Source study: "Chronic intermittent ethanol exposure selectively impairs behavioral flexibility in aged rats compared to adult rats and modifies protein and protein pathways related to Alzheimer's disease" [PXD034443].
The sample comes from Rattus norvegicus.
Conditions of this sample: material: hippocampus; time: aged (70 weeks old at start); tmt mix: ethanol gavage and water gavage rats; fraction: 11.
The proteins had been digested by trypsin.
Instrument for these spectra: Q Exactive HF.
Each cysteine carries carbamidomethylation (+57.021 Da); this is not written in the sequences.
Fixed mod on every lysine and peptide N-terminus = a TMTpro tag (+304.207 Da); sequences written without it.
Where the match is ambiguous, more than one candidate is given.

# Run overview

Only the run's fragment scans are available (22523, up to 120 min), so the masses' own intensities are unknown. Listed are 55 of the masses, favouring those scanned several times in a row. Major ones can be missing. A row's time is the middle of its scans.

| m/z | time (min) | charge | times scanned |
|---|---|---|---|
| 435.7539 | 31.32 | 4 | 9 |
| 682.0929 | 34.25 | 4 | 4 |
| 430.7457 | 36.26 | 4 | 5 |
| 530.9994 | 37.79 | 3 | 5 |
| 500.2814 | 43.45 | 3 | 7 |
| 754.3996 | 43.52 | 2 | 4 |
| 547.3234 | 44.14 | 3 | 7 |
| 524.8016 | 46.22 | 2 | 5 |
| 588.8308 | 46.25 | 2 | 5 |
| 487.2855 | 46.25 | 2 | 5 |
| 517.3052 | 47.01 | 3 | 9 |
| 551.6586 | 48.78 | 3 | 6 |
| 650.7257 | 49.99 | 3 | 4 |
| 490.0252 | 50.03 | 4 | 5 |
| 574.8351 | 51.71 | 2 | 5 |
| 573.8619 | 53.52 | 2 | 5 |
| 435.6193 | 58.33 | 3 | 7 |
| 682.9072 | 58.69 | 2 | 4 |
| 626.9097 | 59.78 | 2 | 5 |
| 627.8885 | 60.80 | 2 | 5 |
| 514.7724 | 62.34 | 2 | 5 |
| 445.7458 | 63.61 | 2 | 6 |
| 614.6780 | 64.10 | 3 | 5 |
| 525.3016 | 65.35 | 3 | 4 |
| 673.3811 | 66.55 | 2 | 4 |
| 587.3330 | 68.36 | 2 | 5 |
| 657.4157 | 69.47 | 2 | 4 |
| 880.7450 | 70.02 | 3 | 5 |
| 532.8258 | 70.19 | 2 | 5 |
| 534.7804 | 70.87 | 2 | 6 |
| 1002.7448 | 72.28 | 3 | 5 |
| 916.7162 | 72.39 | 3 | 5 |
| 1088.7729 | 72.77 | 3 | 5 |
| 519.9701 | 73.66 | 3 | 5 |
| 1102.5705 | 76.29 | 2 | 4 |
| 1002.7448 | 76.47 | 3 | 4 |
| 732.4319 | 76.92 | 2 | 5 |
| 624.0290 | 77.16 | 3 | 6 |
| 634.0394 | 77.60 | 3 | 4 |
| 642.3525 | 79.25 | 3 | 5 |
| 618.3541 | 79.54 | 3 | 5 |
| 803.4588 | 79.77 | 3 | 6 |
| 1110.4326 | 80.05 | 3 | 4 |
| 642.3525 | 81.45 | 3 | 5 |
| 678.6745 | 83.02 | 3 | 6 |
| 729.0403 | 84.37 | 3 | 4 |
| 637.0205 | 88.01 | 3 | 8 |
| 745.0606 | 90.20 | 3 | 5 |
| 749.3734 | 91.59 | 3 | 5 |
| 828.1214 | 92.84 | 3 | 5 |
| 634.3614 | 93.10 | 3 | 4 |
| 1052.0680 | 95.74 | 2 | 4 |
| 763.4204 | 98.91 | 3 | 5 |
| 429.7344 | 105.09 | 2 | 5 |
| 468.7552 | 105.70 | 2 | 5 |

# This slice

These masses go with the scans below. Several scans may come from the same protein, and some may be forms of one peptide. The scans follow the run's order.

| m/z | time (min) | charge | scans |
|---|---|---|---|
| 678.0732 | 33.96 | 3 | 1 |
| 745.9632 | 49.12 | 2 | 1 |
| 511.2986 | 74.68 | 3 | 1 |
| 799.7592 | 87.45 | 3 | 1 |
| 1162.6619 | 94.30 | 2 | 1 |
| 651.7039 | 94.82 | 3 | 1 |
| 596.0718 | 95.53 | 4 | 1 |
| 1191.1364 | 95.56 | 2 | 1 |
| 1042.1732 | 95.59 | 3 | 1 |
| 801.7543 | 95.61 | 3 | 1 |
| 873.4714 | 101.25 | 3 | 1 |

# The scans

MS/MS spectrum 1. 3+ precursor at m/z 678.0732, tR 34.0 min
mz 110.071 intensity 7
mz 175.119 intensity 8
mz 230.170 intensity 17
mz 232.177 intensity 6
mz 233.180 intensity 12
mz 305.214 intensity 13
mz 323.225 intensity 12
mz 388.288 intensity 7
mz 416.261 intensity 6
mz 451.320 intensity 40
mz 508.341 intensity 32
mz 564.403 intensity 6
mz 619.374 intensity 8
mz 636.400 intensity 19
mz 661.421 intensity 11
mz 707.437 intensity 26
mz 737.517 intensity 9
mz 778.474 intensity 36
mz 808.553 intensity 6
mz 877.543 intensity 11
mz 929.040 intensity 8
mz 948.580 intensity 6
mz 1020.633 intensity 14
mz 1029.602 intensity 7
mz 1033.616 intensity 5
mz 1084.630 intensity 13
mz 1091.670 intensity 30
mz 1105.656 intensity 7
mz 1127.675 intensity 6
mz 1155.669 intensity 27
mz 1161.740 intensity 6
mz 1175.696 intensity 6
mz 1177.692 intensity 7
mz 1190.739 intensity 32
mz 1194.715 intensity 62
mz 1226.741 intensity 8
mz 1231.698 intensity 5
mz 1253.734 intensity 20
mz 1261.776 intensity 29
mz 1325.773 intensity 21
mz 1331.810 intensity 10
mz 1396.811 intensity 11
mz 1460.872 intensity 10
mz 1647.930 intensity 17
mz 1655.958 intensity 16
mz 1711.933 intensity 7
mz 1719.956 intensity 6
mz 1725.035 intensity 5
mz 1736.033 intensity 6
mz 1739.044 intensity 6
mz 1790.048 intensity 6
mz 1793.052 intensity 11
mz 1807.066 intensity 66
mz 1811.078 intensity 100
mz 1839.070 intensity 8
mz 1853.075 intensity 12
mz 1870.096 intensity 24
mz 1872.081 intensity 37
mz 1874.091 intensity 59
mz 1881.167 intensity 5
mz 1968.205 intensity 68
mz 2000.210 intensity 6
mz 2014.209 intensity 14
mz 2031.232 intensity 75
Proposed peptides:
#1 KAM(ox)EAVAAQGK - 0.99
From: Phosphoglycerate mutase 1 (Pgam1, P25113) (or a close relative)
Assignments: 305.21 intact tag, 451.32 y1, 508.34 y2, 619.37 y3-NH3, 636.40 y3, 707.44 y4, 737.52 b1, 778.47 y5, 808.55 b2, 877.54 y6, 948.58 y7, 1020.63 b4-CH4SO, 1084.63 b4, 1091.67 b5-CH4SO, 1127.68 a5, 1155.67 b5, 1190.74 b6-CH4SO, 1231.70 y10-CH4SO, 1261.78 b7-CH4SO, 1325.77 b7, 1396.81 b8, 1460.87 b9-CH4SO

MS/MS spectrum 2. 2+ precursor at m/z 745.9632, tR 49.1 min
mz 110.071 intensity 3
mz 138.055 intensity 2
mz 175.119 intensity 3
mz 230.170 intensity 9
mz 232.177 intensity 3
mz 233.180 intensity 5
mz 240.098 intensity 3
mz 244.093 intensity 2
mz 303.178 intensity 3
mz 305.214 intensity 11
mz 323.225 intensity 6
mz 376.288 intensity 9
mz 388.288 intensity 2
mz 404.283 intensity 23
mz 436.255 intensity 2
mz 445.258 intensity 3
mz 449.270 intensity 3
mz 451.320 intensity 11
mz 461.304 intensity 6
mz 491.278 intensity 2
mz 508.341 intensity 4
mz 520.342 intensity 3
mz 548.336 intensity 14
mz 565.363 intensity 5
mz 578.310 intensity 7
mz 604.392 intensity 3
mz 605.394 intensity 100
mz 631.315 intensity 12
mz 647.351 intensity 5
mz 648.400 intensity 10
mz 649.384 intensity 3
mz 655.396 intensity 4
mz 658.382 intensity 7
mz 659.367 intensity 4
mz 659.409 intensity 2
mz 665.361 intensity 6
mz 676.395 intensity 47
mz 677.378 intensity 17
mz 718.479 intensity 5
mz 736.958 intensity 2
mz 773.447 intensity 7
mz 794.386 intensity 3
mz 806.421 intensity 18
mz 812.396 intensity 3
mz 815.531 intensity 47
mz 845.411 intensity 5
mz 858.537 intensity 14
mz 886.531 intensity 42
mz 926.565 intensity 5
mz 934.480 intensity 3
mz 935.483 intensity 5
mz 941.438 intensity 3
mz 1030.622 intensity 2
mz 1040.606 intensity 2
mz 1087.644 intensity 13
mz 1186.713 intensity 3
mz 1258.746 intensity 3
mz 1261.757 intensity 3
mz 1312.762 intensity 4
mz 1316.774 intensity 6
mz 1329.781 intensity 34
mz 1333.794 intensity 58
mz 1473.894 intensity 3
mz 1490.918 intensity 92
Proposed peptides:
#1 VGSQPLPGK - 0.99
From: Nucleoside-triphosphatase, cancer-related (Ntpcr, A0A8I6GIM3)
Assignments: 305.21 intact tag, 376.29 a1, 404.28 b1, 436.26 int. QPLP, 451.32 y1, 461.30 b2, 508.34 y2, 520.34 a3, 548.34 b3, 605.39 y3, 648.40 a4, 658.38 b4-H2O, 659.37 b4-NH3, 676.40 b4, 718.48 y4, 736.96 p-H2O²⁺, 773.45 b5, 815.53 y5, 858.54 a6, 886.53 b6, 926.57 y6-NH3, 1030.62 y7, 1040.61 b8, 1087.64 y8, 1490.92 p

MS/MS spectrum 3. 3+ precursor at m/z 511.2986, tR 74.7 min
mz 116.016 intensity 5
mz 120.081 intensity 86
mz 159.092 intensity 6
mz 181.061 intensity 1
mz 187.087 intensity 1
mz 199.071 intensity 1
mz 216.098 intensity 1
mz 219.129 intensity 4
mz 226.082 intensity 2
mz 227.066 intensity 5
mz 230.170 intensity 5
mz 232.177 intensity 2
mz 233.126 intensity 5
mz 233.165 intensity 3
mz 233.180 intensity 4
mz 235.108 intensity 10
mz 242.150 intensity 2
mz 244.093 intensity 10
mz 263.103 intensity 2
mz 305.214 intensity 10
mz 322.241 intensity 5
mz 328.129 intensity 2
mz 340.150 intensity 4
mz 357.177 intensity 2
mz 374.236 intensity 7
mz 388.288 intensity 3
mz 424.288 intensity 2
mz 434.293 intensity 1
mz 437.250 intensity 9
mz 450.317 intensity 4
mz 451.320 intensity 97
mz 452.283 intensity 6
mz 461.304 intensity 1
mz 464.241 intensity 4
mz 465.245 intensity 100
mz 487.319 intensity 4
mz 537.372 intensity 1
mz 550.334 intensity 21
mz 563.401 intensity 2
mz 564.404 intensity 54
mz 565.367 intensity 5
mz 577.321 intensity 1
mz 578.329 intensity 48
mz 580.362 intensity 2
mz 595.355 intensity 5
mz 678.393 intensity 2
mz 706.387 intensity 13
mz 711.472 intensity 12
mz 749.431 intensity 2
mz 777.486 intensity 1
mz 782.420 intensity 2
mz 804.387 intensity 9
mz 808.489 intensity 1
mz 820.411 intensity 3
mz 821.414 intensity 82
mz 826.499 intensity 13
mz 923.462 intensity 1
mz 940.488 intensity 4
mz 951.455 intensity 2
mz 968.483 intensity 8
Proposed peptides:
#1 CIQDFLK - 0.99
From: Potassium channel tetramerization domain containing 16 (Kctd16, A0ABK0M5I7)
Assignments: 120.08 Imm-F, 216.10 int. QD-CO, 235.11 int. DF-CO, 242.15 int. IQ, 244.09 int. QD, 263.10 int. DF, 305.21 intact tag, 357.18 int. IQD, 434.29 y1-NH3, 437.25 a1, 451.32 y1, 465.25 b1, 550.33 a2, 564.40 y2, 578.33 b2, 678.39 a3, 706.39 b3, 711.47 y3, 804.39 b4-NH3, 808.49 y4-H2O, 821.41 b4, 826.50 y4, 940.49 a5, 951.46 b5-NH3, 968.48 b5

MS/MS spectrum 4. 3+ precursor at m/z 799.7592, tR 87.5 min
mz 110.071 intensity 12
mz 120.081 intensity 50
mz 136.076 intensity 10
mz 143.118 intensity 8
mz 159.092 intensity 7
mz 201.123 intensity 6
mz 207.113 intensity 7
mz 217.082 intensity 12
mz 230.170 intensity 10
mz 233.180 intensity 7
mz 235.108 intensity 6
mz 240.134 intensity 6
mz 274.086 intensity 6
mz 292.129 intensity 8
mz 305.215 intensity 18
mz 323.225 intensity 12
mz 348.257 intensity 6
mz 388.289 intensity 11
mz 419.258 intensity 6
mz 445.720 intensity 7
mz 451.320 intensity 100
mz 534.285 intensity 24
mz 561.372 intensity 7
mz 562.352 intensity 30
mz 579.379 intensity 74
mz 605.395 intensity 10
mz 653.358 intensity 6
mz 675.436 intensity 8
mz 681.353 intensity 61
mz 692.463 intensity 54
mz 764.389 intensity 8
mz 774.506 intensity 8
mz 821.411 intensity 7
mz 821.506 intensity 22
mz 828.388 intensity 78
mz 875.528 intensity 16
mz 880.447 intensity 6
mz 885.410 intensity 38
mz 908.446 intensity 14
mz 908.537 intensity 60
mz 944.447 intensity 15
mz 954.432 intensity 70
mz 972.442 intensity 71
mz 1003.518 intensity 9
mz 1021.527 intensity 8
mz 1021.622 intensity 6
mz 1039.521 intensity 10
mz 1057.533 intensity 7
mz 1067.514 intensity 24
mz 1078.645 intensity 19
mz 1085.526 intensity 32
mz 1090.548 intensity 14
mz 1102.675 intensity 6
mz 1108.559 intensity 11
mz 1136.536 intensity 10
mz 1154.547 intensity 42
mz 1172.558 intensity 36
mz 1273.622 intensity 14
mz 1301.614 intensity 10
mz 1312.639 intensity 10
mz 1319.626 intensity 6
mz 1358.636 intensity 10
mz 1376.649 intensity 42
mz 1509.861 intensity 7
Proposed peptides:
#1 NDFM(ox)GSLSFGISELQK - 0.99
From: Protein kinase C beta type (Prkcb, P68403)
Assignments: 120.08 Imm-F, 201.12 int. SL, 207.11 int. SF-CO, 217.08 int. SE, 235.11 int. SF, 292.13 int. SFG, 305.22 intact tag, 419.26 b1, 451.32 y1, 534.29 b2, 561.37 y2-H2O, 562.35 y2-NH3, 579.38 y2, 653.36 a3, 675.44 y3-NH3, 681.35 b3, 692.46 y3, 764.39 b4-CH4SO, 821.41 b5-CH4SO, 821.51 y4, 828.39 b4, 885.41 b5, 908.45 b6-CH4SO, 908.54 y5, 944.45 a6, 954.43 b6-H2O, 972.44 b6, 1021.53 b7-CH4SO, 1021.62 y6, 1057.53 a7, 1067.51 b7-H2O, 1078.65 y7, 1085.53 b7, 1108.56 b8-CH4SO, 1154.55 b8-H2O, 1172.56 b8, 1301.61 b9-H2O, 1319.63 b9, 1358.64 b10-H2O, 1376.65 b10

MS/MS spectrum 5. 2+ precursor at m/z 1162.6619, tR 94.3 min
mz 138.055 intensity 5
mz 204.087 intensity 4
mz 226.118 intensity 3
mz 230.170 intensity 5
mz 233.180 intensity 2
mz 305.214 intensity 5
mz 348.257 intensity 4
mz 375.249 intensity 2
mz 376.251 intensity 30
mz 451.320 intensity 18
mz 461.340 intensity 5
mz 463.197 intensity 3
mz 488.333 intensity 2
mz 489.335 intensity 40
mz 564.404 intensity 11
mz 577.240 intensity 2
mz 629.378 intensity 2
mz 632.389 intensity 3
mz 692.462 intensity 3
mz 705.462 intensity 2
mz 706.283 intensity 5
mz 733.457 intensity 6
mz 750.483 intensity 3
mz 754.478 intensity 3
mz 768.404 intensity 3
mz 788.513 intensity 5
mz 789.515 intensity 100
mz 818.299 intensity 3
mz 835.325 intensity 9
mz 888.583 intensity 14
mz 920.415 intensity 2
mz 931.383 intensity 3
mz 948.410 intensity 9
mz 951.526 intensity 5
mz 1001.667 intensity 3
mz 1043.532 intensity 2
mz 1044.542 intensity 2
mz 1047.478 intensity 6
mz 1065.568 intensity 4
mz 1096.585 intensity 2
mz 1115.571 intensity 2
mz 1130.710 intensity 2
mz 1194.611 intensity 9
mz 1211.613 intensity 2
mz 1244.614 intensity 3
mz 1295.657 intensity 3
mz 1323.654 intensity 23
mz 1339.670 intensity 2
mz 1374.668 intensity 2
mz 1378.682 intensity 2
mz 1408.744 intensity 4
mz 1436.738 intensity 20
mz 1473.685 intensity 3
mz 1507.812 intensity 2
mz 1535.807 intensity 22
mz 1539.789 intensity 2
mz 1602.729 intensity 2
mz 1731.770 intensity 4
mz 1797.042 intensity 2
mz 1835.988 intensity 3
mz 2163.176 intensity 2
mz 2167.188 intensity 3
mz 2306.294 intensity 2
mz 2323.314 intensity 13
Proposed peptides:
#1 ALPFW(diox)NEEIVPQIK - 0.90
From: Phosphoglycerate mutase 1 (Pgam1, P25113)
Assignments: 226.12 int. PQ, 305.21 intact tag, 348.26 a1, 376.25 b1, 451.32 y1, 461.34 a2, 463.20 int. PFW(diox), 489.34 b2, 564.40 y2, 577.24 int. PFW(diox)N, 692.46 y3, 705.46 a4, 706.28 int. PFW(diox)NE, 733.46 b4, 789.52 y4, 835.33 int. PFW(diox)NEE, 888.58 y5, 951.53 b5, 1001.67 y6, 1065.57 b6, 1130.71 y7, 1194.61 b7, 1295.66 a8, 1323.65 b8, 1408.74 a9, 1436.74 b9, 1507.81 a10, 1535.81 b10, 1835.99 y12

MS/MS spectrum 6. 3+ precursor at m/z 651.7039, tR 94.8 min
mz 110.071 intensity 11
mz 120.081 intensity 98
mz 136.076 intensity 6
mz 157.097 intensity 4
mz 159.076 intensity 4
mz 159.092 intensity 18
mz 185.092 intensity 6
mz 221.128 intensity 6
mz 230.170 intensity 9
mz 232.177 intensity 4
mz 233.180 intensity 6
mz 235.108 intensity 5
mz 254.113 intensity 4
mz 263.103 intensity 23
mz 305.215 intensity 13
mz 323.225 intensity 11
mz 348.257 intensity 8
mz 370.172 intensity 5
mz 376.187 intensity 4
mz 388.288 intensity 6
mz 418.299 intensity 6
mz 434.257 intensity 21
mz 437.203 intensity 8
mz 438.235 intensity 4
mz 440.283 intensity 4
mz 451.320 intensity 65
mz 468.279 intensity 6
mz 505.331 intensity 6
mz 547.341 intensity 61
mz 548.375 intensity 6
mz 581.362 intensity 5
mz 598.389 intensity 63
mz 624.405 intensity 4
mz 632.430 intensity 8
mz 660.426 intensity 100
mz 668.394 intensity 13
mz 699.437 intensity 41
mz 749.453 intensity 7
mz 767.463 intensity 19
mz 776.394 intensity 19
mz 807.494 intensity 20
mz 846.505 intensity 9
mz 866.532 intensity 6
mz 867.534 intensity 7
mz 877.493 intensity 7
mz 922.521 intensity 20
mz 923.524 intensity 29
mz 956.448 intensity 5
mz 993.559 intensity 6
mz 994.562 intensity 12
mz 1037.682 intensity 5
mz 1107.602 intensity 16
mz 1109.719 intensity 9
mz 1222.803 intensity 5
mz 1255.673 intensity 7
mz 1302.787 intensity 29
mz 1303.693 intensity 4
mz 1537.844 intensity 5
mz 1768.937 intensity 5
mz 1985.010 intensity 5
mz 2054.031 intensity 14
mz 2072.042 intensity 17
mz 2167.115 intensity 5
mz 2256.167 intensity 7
Proposed peptides:
#1 ELIFDANFTFK - 0.99
From: Arsenite methyltransferase (As3mt, Q8VHT6)
Assignments: 120.08 Imm-F, 235.11 int. FD-CO, 263.10 int. FD, 305.22 intact tag, 376.19 int. IFD, 434.26 b1, 451.32 y1, 547.34 b2, 581.36 y2-NH3, 598.39 y2, 632.43 a3, 660.43 b3, 699.44 y3, 807.49 b4, 846.51 y4, 922.52 b5, 993.56 b6, 1107.60 b7

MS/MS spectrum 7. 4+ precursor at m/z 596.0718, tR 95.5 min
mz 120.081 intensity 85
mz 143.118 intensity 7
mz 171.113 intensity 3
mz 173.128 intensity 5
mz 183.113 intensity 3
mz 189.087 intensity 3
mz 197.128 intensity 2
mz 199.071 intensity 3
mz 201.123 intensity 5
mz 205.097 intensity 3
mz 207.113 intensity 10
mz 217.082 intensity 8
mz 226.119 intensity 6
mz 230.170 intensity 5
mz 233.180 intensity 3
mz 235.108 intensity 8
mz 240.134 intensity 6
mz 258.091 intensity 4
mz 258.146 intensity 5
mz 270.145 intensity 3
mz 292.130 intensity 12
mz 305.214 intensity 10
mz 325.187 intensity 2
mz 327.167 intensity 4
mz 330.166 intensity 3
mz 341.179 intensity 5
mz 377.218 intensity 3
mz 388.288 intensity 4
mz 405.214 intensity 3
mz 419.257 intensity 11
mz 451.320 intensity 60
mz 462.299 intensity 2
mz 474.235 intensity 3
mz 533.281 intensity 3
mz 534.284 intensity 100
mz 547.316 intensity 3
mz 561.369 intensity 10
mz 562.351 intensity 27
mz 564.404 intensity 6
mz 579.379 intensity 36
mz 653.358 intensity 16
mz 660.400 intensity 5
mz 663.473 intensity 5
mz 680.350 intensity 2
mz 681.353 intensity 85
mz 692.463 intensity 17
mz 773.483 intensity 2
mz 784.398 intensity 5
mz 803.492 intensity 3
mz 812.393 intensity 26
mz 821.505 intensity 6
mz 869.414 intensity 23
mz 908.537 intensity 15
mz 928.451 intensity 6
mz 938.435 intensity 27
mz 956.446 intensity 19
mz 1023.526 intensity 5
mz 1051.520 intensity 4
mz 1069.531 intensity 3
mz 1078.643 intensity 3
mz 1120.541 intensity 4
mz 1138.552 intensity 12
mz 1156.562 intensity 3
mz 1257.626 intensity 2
Compared with scan 4, the neutral mass is about 16.00 Da lighter. The peaks in common include that scan's b2, b3, y1, y2, y3, y4, y5 and y7. Shifted by that mass: scan 4's b4 to 812.39, b5 to 869.41, b6 to 956.45, b7 to 1069.53, b8 to 1156.56.
Proposed peptides:
#1 NDFMGSLSFGISELQK - 0.99
From: Protein kinase C beta type (Prkcb, P68403)
Assignments: 120.08 Imm-F, 143.12 int. GI-CO, 171.11 int. GI, 173.13 int. SL-CO, 183.11 int. SL-H2O, 189.09 int. SE-CO, 199.07 int. SE-H2O, 201.12 int. SL, 205.10 int. FG, 207.11 int. SF-CO, 217.08 int. SE, 235.11 int. SF, 240.13 int. GSL-H2O, 258.15 int. GSL, 292.13 int. SFG, 305.21 intact tag, 330.17 int. ISE, 405.21 int. LSFG, 419.26 b1, 451.32 y1, 534.28 b2, 561.37 y2-H2O, 562.35 y2-NH3, 579.38 y2, 653.36 a3, 681.35 b3, 692.46 y3, 784.40 a4, 803.49 y4-H2O, 812.39 b4, 821.51 y4, 869.41 b5, 908.54 y5, 928.45 a6, 938.44 b6-H2O, 956.45 b6, 1051.52 b7-H2O, 1069.53 b7, 1078.64 y7, 1138.55 b8-H2O, 1156.56 b8

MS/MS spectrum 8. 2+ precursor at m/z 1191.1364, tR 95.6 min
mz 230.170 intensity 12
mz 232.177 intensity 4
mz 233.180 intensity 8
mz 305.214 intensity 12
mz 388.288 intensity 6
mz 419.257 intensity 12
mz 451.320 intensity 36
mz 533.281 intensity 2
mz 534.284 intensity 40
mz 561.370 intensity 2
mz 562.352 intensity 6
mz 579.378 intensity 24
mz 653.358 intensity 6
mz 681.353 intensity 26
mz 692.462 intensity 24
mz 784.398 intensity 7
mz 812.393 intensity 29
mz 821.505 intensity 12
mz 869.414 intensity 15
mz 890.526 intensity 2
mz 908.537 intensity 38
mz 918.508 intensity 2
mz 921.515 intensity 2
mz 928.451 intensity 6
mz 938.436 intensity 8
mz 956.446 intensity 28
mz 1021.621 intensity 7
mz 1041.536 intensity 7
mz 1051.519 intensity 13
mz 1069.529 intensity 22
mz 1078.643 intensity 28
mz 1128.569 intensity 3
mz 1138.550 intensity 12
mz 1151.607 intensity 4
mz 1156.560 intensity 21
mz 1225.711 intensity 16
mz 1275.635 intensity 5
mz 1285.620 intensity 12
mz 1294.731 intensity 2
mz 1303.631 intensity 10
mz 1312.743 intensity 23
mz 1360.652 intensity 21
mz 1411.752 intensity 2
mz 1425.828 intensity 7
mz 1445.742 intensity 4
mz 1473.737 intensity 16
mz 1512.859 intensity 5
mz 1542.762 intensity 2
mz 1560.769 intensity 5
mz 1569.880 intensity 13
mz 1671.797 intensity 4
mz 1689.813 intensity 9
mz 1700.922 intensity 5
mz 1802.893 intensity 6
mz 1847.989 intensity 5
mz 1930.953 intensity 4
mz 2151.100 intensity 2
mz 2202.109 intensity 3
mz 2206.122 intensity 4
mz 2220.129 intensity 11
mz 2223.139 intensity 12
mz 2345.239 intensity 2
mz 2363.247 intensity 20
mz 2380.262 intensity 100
The same neutral mass as scan 7, in a different charge state and at about the same time. The peaks in common include that scan's b7, b8, y1, y2, y3, y4, y5 and y7.
Proposed peptides:
#1 NDFMGSLSFGISELQK - 0.99
From: Protein kinase C beta type (Prkcb, P68403)
Assignments: 305.21 intact tag, 419.26 b1, 451.32 y1, 534.28 b2, 561.37 y2-H2O, 562.35 y2-NH3, 579.38 y2, 653.36 a3, 681.35 b3, 692.46 y3, 784.40 a4, 812.39 b4, 821.51 y4, 869.41 b5, 890.53 y5-H2O, 908.54 y5, 928.45 a6, 938.44 b6-H2O, 956.45 b6, 1021.62 y6, 1041.54 a7, 1051.52 b7-H2O, 1069.53 b7, 1078.64 y7, 1128.57 a8, 1138.55 b8-H2O, 1156.56 b8, 1225.71 y8, 1275.64 a9, 1285.62 b9-H2O, 1294.73 y9-H2O, 1303.63 b9, 1312.74 y9, 1360.65 b10, 1425.83 y10, 1445.74 a11, 1473.74 b11, 1512.86 y11, 1542.76 b12-H2O, 1560.77 b12, 1569.88 y12, 1671.80 b13-H2O, 1689.81 b13, 1700.92 y13, 1802.89 b14, 1847.99 y14, 1930.95 b15

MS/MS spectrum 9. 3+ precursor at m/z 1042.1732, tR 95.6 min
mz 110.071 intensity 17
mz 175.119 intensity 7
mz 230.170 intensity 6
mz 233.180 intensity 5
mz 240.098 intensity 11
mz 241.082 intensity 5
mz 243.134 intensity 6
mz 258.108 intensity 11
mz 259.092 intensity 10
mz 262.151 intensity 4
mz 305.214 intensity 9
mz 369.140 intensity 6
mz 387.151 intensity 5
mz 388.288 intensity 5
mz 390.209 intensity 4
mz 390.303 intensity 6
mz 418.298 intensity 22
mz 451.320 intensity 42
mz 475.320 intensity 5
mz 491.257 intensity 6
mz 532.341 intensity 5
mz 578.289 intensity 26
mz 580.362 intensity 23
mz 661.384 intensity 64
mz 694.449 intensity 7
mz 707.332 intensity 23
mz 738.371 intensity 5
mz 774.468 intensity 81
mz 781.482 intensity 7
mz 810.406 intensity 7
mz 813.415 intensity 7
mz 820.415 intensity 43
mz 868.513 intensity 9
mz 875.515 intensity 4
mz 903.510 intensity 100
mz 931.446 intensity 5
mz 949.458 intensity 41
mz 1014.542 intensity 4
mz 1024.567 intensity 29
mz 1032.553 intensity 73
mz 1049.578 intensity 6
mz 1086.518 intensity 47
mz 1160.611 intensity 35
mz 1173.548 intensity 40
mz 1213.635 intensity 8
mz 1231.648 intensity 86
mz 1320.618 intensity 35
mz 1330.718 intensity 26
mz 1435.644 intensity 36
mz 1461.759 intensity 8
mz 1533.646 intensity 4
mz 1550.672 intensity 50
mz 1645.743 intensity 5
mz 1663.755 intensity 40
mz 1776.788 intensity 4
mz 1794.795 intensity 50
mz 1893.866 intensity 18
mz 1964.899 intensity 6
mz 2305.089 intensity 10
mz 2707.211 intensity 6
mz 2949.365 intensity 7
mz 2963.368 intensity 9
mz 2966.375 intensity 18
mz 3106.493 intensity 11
Proposed peptides:
#1 IGGELEEQAVMLDDFSHELESTQSR - 0.99
From: Syntaxin-6 (Stx6, Q63635)
Assignments: 110.07 Imm-H, 175.12 y1, 240.10 int. EQ-H2O, 241.08 int. EE-H2O, 243.13 int. EL, 258.11 int. EQ, 259.09 int. EE, 262.15 y2, 305.21 intact tag, 369.14 int. EEQ-H2O, 387.15 int. EEQ, 390.21 y3, 390.30 a1, 418.30 b1, 475.32 b2, 491.26 y4, 532.34 b3, 578.29 y5, 661.38 b4, 707.33 y6, 774.47 b5, 820.42 y7, 875.52 a6, 903.51 b6, 931.45 y8-H2O, 949.46 y8, 1014.54 b7-H2O, 1032.55 b7, 1086.52 y9, 1160.61 b8, 1173.55 y10, 1213.64 b9-H2O, 1231.65 b9, 1320.62 y11, 1330.72 b10, 1435.64 y12, 1461.76 b11, 1533.65 y13-NH3, 1550.67 y13, 1645.74 y14-H2O, 1663.76 y14, 1776.79 y15-H2O, 1794.80 y15, 1893.87 y16, 1964.90 y17, 2305.09 b18, 2707.21 y24

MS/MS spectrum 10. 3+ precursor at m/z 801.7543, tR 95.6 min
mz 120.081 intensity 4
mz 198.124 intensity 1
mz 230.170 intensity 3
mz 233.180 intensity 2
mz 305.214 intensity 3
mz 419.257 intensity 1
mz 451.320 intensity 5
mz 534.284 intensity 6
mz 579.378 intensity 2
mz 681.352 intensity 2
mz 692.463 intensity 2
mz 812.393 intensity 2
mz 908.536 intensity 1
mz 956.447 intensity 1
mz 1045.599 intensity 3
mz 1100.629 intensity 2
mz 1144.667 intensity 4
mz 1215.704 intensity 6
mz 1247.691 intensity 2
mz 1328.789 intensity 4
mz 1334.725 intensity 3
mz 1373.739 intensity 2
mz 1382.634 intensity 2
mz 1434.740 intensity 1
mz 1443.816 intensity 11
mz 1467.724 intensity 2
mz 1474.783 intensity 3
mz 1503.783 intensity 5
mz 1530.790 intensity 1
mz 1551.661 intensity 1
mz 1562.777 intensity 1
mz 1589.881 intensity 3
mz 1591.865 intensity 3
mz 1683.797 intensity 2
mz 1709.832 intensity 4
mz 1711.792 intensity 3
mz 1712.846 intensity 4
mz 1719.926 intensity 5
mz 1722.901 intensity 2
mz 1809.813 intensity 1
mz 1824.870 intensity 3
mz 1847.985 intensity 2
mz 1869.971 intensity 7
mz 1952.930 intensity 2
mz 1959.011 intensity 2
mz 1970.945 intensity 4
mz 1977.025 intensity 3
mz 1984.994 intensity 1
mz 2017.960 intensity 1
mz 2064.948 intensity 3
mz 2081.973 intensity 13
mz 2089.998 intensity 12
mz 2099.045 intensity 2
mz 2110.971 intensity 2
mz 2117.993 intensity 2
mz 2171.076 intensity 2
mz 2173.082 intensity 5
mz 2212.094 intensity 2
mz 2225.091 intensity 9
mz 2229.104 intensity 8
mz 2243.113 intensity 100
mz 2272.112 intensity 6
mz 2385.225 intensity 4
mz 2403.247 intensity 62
Proposed peptides: no confident match

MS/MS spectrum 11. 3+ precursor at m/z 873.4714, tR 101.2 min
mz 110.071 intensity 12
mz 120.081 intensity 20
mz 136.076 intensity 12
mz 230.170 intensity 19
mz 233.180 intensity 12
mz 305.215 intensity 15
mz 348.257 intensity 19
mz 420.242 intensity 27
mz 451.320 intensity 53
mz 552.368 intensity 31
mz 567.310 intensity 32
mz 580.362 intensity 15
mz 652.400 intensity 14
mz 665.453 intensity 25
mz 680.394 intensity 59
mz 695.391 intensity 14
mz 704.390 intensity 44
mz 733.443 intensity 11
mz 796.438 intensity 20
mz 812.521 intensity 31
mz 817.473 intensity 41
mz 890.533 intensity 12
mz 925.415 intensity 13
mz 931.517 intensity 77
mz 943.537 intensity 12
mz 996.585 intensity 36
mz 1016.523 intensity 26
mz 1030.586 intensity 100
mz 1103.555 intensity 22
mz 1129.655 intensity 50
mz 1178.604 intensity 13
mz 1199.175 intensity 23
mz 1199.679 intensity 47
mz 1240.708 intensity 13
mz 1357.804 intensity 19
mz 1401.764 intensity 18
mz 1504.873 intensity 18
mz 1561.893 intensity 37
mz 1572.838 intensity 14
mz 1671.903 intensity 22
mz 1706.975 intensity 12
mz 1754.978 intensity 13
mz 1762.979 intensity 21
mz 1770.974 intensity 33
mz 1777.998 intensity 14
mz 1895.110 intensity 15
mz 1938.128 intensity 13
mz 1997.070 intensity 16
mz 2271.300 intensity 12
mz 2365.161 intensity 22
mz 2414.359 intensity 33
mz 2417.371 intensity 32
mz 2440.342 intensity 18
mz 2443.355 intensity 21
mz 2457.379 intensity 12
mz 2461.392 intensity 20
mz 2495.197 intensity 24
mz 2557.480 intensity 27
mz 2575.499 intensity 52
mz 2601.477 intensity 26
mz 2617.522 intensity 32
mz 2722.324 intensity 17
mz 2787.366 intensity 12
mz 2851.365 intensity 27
Proposed peptides:
#1 GDLNLNVVAMALSGYTDEK - 0.98
From: Meiosis regulator for oocyte development (Mios, D3Z9C0)
Assignments: 136.08 Imm-Y, 305.22 intact tag, 451.32 y1, 580.36 y2, 695.39 y3, 704.39 b4, 796.44 y4, 817.47 b5, 931.52 b6, 1016.52 y6, 1030.59 b7, 1103.56 y7, 1129.66 b8

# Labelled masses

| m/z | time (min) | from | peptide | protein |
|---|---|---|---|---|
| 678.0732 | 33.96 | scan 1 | KAM(ox)EAVAAQGK | Pgam1 (or a close relative) |
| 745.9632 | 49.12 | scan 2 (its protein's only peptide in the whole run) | VGSQPLPGK | Ntpcr (rests on one peptide) |
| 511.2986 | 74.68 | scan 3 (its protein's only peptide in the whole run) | CIQDFLK | Kctd16 (rests on one peptide) |
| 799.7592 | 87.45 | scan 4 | NDFM(ox)GSLSFGISELQK | Prkcb |
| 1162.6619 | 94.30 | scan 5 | ALPFW(diox)NEEIVPQIK | Pgam1 |
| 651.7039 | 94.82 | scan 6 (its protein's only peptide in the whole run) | ELIFDANFTFK | As3mt (rests on one peptide) |
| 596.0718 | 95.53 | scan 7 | NDFMGSLSFGISELQK | Prkcb |
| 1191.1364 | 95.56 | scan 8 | NDFMGSLSFGISELQK | Prkcb |
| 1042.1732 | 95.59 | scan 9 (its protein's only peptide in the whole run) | IGGELEEQAVMLDDFSHELESTQSR | Stx6 (rests on one peptide) |
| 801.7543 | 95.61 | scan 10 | unknown | - |
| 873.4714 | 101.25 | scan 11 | GDLNLNVVAMALSGYTDEK | Mios |

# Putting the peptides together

- Scans 1 and 5: 2 peptides of Phosphoglycerate mutase 1 (Pgam1, P25113). These scans cover residues 163-176 and 241-251 of its 254 residues. 1 of the peptides could also come from a close relative.